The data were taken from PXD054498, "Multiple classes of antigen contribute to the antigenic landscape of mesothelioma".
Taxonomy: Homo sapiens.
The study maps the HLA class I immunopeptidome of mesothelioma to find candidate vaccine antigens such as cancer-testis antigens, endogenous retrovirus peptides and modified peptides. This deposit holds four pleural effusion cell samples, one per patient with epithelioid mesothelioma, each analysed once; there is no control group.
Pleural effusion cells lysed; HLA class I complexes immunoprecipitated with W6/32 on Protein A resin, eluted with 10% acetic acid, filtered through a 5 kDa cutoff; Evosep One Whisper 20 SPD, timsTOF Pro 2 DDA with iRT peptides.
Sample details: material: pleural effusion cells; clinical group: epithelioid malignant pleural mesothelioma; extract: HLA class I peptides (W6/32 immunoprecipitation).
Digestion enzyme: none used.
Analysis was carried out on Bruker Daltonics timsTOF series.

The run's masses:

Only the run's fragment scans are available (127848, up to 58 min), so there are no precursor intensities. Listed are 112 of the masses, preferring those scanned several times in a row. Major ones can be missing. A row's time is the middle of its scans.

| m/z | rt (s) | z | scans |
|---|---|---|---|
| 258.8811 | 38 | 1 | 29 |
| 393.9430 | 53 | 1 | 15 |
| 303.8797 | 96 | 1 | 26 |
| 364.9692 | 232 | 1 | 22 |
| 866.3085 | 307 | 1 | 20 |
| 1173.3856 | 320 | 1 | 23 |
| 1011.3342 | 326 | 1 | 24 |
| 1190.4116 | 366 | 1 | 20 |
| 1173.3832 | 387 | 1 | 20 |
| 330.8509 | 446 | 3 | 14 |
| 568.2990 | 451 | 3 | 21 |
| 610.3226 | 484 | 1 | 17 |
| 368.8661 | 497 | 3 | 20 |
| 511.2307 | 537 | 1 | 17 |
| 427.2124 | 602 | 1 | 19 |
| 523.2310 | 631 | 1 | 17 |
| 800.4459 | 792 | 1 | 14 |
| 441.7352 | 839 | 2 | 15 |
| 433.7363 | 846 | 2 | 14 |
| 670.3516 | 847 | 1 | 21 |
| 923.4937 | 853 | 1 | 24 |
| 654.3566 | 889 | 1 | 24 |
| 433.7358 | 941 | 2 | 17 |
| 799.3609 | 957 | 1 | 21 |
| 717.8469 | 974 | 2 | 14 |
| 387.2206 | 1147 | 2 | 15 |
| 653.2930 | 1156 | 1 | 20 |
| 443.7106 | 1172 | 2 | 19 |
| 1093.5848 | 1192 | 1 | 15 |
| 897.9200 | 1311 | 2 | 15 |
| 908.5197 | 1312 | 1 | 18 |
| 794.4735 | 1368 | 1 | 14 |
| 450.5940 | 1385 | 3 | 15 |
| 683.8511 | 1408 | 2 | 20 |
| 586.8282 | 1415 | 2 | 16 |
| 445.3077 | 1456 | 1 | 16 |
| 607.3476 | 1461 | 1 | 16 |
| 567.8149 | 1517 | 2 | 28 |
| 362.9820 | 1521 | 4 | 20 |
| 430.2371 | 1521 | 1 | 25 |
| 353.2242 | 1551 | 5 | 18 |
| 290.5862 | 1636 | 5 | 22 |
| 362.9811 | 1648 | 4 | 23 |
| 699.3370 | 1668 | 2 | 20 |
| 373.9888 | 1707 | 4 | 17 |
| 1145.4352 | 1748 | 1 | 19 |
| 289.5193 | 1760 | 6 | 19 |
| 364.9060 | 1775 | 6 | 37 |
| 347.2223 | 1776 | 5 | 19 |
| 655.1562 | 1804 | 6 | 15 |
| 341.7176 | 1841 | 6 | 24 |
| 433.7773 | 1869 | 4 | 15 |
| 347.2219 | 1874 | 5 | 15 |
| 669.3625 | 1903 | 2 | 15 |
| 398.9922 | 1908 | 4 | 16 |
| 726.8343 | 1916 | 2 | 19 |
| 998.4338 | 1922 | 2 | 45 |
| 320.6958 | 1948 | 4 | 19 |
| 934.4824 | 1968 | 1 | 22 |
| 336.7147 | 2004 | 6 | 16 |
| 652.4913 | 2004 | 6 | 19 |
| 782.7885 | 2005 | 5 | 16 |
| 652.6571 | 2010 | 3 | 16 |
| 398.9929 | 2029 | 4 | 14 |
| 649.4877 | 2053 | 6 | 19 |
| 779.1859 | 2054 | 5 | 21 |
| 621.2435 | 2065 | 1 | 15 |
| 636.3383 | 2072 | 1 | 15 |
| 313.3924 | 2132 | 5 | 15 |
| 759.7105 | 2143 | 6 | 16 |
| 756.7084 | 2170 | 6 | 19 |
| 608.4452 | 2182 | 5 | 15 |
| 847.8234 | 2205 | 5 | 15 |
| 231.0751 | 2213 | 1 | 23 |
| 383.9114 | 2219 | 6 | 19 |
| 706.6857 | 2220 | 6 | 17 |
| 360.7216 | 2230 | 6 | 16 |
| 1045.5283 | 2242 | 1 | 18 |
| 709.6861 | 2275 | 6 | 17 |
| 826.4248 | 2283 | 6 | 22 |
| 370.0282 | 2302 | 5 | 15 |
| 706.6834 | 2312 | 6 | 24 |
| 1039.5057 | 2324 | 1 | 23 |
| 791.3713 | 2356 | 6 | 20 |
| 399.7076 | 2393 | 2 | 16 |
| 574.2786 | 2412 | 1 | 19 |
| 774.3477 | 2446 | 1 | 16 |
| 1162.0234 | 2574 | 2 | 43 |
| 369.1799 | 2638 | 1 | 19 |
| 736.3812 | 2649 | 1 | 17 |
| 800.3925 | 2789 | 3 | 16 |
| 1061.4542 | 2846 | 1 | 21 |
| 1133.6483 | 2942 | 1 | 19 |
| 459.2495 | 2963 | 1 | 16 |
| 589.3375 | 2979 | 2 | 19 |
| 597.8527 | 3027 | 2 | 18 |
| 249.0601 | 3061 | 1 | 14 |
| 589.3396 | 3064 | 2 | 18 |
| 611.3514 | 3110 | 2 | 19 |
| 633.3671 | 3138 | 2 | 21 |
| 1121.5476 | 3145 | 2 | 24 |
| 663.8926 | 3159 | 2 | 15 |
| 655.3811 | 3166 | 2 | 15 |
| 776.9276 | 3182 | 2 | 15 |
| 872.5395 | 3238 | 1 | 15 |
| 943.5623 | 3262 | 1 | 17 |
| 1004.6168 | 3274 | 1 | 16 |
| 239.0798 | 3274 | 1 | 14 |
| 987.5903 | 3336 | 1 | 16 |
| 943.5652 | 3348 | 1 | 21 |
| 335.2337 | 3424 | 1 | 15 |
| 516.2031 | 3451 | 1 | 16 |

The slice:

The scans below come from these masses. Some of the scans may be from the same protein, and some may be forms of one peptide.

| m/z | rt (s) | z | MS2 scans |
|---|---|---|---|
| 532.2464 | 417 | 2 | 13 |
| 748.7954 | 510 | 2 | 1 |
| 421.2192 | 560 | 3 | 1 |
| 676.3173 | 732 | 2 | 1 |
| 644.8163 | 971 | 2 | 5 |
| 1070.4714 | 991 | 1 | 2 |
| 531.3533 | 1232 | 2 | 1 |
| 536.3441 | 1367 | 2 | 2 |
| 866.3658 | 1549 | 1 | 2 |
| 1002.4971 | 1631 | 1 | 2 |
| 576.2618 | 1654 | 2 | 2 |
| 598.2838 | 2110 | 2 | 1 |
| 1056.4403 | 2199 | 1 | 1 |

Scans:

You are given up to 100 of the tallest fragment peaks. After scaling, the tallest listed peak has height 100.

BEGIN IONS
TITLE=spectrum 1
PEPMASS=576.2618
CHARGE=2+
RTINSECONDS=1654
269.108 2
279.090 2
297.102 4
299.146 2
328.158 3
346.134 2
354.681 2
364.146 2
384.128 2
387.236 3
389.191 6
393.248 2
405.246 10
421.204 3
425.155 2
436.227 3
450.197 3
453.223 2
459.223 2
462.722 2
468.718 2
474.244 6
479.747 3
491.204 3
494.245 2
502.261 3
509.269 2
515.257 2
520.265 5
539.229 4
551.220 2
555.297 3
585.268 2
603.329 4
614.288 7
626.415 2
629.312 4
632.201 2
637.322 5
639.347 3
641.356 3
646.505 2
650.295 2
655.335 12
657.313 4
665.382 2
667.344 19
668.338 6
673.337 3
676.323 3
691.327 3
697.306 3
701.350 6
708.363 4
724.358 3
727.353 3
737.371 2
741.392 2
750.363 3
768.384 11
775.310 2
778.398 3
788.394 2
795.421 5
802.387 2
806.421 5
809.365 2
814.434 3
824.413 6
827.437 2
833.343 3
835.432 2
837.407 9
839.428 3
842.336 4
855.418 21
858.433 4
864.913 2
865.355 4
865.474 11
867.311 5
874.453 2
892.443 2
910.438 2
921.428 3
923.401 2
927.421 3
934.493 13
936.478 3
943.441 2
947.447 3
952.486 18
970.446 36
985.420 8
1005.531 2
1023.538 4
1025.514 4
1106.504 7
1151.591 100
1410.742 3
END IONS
Peptide call: KYIDFTSDY 0.99
Peak assignments:
y_2 +DY: 297.102
y_3 +S: 384.128
b_3 +KYI: 405.246
b_4 +D: 520.265
b_5 +F: 667.344
b_6 +T: 768.384
b_7 +S: 855.418
b_8 +D: 970.446
y_2-H2O: 279.090
y_7-H2O: 842.336
b_3-H2O: 387.236
b_4-H2O: 502.261
b_5-NH3: 650.295
b_6-H2O: 750.363
b_7-H2O: 837.407
a_5: 639.347
internal-DFT-H2O: 346.134
internal-DFT: 364.146
b_5 M+1: 668.338

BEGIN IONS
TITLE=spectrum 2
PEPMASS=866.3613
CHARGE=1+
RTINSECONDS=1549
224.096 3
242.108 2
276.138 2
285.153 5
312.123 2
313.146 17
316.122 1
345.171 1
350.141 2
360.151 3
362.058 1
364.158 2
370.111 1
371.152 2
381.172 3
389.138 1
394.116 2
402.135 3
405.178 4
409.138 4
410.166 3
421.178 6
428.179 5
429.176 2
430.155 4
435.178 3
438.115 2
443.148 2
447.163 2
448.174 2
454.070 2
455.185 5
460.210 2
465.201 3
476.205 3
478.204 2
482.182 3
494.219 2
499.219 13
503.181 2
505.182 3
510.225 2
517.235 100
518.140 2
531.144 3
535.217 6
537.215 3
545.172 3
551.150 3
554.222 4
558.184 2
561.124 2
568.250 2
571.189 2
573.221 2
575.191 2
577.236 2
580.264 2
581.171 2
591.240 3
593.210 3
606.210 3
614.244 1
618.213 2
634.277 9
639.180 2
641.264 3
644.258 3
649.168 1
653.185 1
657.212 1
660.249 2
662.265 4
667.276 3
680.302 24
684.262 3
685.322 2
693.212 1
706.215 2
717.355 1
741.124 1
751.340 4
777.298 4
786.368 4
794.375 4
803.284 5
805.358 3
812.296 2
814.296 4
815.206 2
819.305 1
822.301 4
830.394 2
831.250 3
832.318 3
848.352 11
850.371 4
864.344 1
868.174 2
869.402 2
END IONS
Peptide call: DAYPSGAW 0.90
Peak assignments:
y_2 +AW: 276.138
y_5 +PSG: 517.235
y_6 +Y: 680.302
y_7 +A: 751.340
b_3 +DAY: 350.141
b_6 +PSG: 591.240
b_7 +A: 662.265
y_5-H2O: 499.219
b_4-H2O: 429.176
b_6-H2O: 573.221
b_7-H2O: 644.258
a_7: 634.277
parent-H2O: 848.352
internal-PSGA: 313.146
internal-YPSG: 405.178

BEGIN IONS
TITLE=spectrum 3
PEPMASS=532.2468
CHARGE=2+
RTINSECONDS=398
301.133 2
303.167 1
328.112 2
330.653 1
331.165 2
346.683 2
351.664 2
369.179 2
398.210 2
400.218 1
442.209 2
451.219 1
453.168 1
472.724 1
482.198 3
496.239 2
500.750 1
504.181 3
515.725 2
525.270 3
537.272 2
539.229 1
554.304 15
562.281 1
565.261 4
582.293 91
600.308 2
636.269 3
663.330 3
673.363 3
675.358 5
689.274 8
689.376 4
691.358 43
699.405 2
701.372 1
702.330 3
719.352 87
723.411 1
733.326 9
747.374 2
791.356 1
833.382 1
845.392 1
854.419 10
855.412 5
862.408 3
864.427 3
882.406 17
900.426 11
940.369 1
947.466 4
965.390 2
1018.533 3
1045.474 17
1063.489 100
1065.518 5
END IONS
Peptide call: RSSPPGHYY 0.99
Peak assignments:
y_3 +HYY: 482.198
y_4 +G: 539.229
y_5 +P: 636.269
y_6 +P: 733.326
b_3 +RSS: 331.165
b_5 +PP: 525.270
b_6 +G: 582.293
b_7 +H: 719.352
b_8 +Y: 882.406
b_6-NH3: 565.261
b_7-NH3: 702.330
b_7-NH3²⁺: 351.664
a_3: 303.167
a_6: 554.304
a_7: 691.358
a_8: 854.419
parent: 1063.489
internal-SSPP: 369.179
a_8 M+1: 855.412

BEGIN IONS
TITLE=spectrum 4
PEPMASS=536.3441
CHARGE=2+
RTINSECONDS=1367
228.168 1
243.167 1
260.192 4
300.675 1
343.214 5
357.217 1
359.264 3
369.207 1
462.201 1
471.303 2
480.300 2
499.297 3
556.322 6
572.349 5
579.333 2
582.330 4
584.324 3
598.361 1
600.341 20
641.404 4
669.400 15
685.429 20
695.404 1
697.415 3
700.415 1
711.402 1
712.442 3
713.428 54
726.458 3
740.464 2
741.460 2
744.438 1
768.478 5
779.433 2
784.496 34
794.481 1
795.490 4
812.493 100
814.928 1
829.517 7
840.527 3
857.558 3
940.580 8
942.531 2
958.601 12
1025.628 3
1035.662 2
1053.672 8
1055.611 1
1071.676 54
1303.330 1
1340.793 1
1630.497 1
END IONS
Peptide call: TIRQTIVKL 0.99
Peak assignments:
y_2 +KL: 260.192
y_3 +V: 359.264
y_7: 857.558
b_4: 499.297
b_5 +T: 600.341
b_5²⁺: 300.675
b_6 +I: 713.428
b_6²⁺: 357.217
b_7 +V: 812.493
b_8 +K: 940.580
y_2-NH3: 243.167
y_4-NH3²⁺: 228.168
y_7-NH3: 840.527
b_5-H2O: 582.330
b_7-H2O: 794.481
a_4: 471.303
a_5: 572.349
a_6: 685.429
a_7: 784.496
parent: 1071.676

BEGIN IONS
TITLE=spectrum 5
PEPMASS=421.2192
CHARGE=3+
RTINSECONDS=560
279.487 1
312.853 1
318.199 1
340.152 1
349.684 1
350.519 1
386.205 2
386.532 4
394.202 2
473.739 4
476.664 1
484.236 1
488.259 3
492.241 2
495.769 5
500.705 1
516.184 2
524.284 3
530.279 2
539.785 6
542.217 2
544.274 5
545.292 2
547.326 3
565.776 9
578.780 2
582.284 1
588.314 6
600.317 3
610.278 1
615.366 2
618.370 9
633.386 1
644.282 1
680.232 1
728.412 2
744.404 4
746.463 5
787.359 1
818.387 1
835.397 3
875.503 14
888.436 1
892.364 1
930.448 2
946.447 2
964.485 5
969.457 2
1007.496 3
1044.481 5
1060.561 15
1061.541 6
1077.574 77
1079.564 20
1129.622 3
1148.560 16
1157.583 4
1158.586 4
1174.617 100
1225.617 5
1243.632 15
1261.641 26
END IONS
Peptide call: SPSDEKARMKL 0.99
Peak assignments:
y_4: 547.326
y_5 +A: 618.370
y_6 +K: 746.463
y_7 +E: 875.503
y_8²⁺ +D: 495.769
y_9 +S: 1077.574
y_10 +P: 1174.617
b_5: 516.184
b_6 +K: 644.282
b_10²⁺: 565.776
y_9-H2O²⁺: 530.279
y_10-NH3: 1157.583
parent: 1261.641
y_10-NH3 M+1: 1158.586

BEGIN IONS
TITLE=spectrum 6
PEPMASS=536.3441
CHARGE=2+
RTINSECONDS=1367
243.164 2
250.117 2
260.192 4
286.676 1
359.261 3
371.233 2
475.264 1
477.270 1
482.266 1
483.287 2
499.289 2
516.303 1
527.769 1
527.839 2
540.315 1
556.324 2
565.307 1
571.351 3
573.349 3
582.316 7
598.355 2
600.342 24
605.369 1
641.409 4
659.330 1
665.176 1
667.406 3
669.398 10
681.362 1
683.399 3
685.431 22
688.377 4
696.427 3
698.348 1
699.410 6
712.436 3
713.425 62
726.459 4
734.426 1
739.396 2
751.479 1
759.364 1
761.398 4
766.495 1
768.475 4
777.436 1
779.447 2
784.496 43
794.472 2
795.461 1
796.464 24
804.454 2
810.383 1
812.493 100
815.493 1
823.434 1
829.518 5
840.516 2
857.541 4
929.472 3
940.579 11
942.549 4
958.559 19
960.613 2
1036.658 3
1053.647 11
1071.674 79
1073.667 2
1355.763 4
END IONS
Same precursor as scan 4 and at about the same time. Shared peaks include scan 4's b_4, b_5, b_6, b_7, b_8, y_2, y_3 and y_7.
Peptide call: TIRQTIVKL 0.99
Peak assignments:
y_2 +KL: 260.192
y_3 +V: 359.261
y_7: 857.541
b_3 +TIR: 371.233
b_4 +Q: 499.289
b_5 +T: 600.342
b_6 +I: 713.425
b_7 +V: 812.493
b_8 +K: 940.579
y_2-NH3: 243.164
y_7-NH3: 840.516
b_4-NH3: 482.266
b_5-H2O: 582.316
b_7-H2O: 794.472
b_7-NH3: 795.461
a_6: 685.431
a_7: 784.496
parent-NH3²⁺: 527.839
parent: 1071.674

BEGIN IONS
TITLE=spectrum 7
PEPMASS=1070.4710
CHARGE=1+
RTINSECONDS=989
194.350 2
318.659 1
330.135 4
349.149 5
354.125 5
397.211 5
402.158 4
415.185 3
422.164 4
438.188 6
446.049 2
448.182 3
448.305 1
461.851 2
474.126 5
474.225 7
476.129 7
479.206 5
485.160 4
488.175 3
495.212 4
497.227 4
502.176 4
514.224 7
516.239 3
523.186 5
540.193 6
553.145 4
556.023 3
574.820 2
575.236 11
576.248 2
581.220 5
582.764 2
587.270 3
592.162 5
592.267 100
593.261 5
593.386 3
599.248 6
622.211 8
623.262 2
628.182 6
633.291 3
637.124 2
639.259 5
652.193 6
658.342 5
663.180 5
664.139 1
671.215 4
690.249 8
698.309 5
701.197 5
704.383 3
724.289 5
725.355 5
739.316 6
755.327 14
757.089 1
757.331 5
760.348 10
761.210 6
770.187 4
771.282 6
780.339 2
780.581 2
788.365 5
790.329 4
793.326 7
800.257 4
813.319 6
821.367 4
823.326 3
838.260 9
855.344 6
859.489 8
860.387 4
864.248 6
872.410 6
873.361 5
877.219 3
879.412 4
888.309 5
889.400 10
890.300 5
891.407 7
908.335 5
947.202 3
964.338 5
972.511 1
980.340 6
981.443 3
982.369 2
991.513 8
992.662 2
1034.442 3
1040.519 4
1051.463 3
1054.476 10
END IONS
Peptide call: SEVYPGQQY 0.99
Peak assignments:
y_3 +QQY: 438.188
y_4 +G: 495.212
y_5 +P: 592.267
y_6 +Y: 755.327
b_4: 479.206
b_5 +P: 576.248
b_6 +G: 633.291
b_8 +QQ: 889.400
y_5-NH3: 575.236
y_5 M+1: 593.261

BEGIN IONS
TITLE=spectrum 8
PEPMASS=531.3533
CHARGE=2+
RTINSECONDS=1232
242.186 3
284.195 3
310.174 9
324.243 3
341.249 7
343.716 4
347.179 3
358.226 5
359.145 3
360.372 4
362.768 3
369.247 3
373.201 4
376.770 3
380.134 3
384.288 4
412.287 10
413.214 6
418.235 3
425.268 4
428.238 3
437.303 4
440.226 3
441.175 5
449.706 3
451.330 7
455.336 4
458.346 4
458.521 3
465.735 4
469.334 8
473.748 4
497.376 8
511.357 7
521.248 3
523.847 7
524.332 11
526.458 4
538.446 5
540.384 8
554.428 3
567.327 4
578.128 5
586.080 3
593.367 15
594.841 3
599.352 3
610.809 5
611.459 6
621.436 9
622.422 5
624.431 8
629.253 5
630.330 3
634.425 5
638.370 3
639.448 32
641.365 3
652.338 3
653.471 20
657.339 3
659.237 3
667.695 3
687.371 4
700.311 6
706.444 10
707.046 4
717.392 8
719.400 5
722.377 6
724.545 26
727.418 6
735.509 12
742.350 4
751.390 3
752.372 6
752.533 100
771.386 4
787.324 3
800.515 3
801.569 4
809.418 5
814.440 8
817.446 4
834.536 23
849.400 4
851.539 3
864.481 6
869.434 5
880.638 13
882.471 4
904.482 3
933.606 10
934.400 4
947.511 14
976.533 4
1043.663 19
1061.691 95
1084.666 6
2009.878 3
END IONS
Peptide call: KVKLAVLKY 0.99
Peak assignments:
y_2 +KY: 310.174
y_5 +AVL: 593.367
y_6 +L: 706.444
y_7 +K: 834.536
y_8 +V: 933.606
b_5: 540.384
b_6 +V: 639.448
b_7 +L: 752.533
b_7²⁺: 376.770
b_8 +K: 880.638
b_4-H2O: 451.330
b_6-H2O: 621.436
b_6-NH3: 622.422
b_7-NH3: 735.509
a_6: 611.459
a_7: 724.545
parent: 1061.691
internal-LAV: 284.195
internal-VKL: 341.249
internal-VKLA: 412.287

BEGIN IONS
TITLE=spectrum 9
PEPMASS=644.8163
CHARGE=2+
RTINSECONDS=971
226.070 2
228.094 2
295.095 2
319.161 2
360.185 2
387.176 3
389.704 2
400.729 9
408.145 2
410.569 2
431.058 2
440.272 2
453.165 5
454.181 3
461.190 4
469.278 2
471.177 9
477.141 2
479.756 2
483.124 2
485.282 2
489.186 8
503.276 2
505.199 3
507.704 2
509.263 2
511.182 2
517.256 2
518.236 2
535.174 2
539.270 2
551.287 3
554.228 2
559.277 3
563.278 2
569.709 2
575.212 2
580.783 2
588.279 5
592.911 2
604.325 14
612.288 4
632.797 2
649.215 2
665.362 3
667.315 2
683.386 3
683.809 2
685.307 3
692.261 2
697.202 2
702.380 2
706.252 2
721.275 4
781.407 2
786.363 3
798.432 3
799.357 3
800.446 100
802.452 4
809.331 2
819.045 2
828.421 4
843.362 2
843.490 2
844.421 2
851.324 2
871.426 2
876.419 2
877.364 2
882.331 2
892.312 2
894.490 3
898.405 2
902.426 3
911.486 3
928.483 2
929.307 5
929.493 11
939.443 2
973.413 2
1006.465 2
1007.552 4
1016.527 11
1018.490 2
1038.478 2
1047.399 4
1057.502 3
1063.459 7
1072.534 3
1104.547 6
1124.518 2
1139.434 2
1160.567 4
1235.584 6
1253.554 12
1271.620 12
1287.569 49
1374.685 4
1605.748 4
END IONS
Peptide call: no reliable match

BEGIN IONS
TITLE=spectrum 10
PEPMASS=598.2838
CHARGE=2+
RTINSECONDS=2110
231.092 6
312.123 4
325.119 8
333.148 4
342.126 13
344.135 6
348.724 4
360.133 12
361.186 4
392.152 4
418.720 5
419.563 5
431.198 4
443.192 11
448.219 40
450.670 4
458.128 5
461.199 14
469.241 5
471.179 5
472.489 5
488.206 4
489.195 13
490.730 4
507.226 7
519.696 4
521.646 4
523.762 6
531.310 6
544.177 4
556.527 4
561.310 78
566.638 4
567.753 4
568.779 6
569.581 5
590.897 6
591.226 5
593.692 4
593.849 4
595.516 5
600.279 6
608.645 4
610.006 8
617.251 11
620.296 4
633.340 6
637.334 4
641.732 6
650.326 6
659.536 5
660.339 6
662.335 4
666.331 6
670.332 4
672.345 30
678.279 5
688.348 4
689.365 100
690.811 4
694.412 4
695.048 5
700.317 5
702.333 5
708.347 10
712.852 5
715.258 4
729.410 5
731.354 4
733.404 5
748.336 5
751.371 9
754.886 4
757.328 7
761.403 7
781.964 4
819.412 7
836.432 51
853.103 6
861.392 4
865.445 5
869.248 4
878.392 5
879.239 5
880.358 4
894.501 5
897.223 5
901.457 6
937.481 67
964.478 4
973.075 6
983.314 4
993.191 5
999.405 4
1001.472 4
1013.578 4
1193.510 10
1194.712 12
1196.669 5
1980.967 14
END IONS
Peptide call: EETFQLSRW 0.99
Peak assignments:
y_2 +RW: 361.186
y_3 +S: 448.219
y_4 +L: 561.310
y_5 +Q: 689.365
y_6 +F: 836.432
y_6²⁺: 418.720
y_7 +T: 937.481
y_7²⁺: 469.241
b_3 +EET: 360.133
b_6 +FQL: 748.336
y_3-NH3: 431.198
y_5-NH3: 672.345
y_6-NH3: 819.412
b_3-H2O: 342.126
b_4-H2O: 489.195
b_5-H2O: 617.251
a_2: 231.092

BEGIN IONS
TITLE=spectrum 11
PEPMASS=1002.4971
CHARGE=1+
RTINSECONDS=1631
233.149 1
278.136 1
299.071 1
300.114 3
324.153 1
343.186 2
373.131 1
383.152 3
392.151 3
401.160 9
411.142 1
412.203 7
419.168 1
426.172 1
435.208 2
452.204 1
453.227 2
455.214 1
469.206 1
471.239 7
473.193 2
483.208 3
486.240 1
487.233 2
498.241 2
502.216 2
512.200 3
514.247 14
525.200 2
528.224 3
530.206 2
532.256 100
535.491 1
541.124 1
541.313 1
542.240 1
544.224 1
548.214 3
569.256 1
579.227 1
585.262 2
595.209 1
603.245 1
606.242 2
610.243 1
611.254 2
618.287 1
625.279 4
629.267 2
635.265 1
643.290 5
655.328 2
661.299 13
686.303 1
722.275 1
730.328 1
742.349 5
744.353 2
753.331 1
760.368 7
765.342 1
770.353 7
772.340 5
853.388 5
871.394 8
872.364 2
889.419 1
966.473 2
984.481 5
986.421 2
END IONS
Peptide call: LEVEPSDTI 0.95
Peak assignments:
y_2 +TI: 233.149
y_4 +SD: 435.208
y_5 +P: 532.256
y_6 +E: 661.299
y_7 +V: 760.368
y_8 +E: 889.419
b_4: 471.239
b_6 +PS: 655.328
b_7 +D: 770.353
b_8 +T: 871.394
y_5-H2O: 514.247
y_6-H2O: 643.290
y_7-H2O: 742.349
b_4-H2O: 453.227
b_8-H2O: 853.388
parent-H2O: 984.481
internal-PSD: 300.114
internal-PSDT: 401.160
internal-EVEP: 455.214

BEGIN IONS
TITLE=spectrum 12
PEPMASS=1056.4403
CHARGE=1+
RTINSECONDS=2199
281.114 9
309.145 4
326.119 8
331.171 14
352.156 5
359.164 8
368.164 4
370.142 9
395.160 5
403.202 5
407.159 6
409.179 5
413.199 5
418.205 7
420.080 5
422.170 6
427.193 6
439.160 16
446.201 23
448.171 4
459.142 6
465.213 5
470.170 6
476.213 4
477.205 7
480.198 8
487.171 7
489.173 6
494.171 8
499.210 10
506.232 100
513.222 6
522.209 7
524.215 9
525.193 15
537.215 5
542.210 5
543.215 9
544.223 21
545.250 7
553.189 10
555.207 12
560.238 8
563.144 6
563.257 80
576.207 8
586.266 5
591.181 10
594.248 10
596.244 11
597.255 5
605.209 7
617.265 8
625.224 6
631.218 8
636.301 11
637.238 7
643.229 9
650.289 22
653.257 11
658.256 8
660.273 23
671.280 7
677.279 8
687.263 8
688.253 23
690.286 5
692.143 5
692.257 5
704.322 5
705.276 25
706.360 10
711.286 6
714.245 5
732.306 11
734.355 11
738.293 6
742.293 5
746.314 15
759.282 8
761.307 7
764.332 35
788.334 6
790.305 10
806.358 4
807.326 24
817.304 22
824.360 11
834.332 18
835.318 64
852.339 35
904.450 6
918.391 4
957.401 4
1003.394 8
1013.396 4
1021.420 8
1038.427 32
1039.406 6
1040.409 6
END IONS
Peptide call: YENSGPGFW 0.99
Peak assignments:
y_2 +FW: 352.156
y_3 +G: 409.179
y_4 +P: 506.232
y_5 +G: 563.257
y_6 +S: 650.289
y_7 +N: 764.332
b_3 +YEN: 407.159
b_4 +S: 494.171
b_7 +GPG: 705.276
b_8 +F: 852.339
y_7-H2O: 746.314
b_6-NH3: 631.218
b_7-H2O: 687.263
b_7-NH3: 688.253
b_8-H2O: 834.332
b_8-NH3: 835.318
a_7: 677.279
parent-H2O: 1038.427
parent-NH3: 1039.406
internal-GPGF: 359.164
parent-NH3 M+1: 1040.409

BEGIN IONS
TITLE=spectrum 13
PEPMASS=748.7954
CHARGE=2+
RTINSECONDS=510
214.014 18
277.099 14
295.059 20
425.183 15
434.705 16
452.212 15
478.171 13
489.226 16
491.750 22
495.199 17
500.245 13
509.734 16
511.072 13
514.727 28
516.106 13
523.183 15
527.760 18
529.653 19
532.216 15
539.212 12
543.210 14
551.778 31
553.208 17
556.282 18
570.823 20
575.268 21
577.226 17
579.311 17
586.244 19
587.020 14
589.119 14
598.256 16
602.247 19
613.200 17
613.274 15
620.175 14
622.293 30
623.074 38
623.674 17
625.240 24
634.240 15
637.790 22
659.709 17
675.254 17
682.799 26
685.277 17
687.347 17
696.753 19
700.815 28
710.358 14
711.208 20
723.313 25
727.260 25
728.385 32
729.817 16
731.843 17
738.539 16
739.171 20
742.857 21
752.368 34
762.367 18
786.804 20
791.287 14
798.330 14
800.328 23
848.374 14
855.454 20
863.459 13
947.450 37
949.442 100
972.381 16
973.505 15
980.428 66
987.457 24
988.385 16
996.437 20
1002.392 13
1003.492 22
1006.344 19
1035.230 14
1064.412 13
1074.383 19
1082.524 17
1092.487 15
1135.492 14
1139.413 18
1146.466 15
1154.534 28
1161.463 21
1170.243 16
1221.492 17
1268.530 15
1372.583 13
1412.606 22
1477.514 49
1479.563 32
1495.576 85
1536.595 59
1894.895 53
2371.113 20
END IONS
Peptide call: unassigned

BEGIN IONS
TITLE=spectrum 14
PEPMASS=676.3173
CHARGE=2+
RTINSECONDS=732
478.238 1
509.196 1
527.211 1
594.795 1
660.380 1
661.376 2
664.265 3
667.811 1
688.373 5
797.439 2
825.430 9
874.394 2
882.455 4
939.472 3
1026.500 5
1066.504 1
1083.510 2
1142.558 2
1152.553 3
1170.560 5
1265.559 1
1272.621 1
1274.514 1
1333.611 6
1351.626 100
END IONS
Peptide call: RAYSPLHGGSGSY 0.99
Peak assignments:
y_6: 527.211
y_7 +H: 664.265
y_9 +PL: 874.394
b_4: 478.238
b_6 +PL: 688.373
b_7 +H: 825.430
b_8 +G: 882.455
b_9 +G: 939.472
b_10 +S: 1026.500
b_11 +G: 1083.510
b_12 +S: 1170.560
y_6-H2O: 509.196
b_11-NH3: 1066.504
b_12-H2O: 1152.553
a_6: 660.380
a_7: 797.439
a_12: 1142.558
parent-NH3²⁺: 667.811
parent: 1351.626

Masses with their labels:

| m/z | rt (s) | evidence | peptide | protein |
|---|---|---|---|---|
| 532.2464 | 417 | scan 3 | RSSPPGHYY | OCIAD1 |
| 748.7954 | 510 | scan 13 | unlabelled | - |
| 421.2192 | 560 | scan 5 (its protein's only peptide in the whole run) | SPSDEKARMKL | PTGIS (rests on one peptide) |
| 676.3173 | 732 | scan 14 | RAYSPLHGGSGSY | SARAF |
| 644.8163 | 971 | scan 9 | unlabelled | - |
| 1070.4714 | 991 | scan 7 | SEVYPGQQY | ZMIZ2 |
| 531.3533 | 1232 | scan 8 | KVKLAVLKY | RPS27A |
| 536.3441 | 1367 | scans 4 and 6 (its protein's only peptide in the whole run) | TIRQTIVKL | STX4 (rests on one peptide) |
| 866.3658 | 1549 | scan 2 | DAYPSGAW | CSN1S1 of Bos taurus, a contaminant |
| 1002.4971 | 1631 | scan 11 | LEVEPSDTI | RPS27A (or a close relative) |
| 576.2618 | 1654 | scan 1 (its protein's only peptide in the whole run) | KYIDFTSDY | ZNF268 (rests on one peptide) |
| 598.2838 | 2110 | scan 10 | EETFQLSRW | STXBP3 |
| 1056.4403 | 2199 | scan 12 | YENSGPGFW | SARAF |

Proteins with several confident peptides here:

- Scans 8 and 11: 2 peptides of Ubiquitin-ribosomal protein eS31 fusion protein (RPS27A, P62979). These scans cover residues 15-23 and 97-105 of its 156 residues. 1 of the peptides could also come from a close relative.
- Scans 12 and 14: 2 peptides of Store-operated calcium entry-associated regulatory factor (SARAF, Q96BY9). These scans cover residues 256-264 and 305-317 of its 339 residues.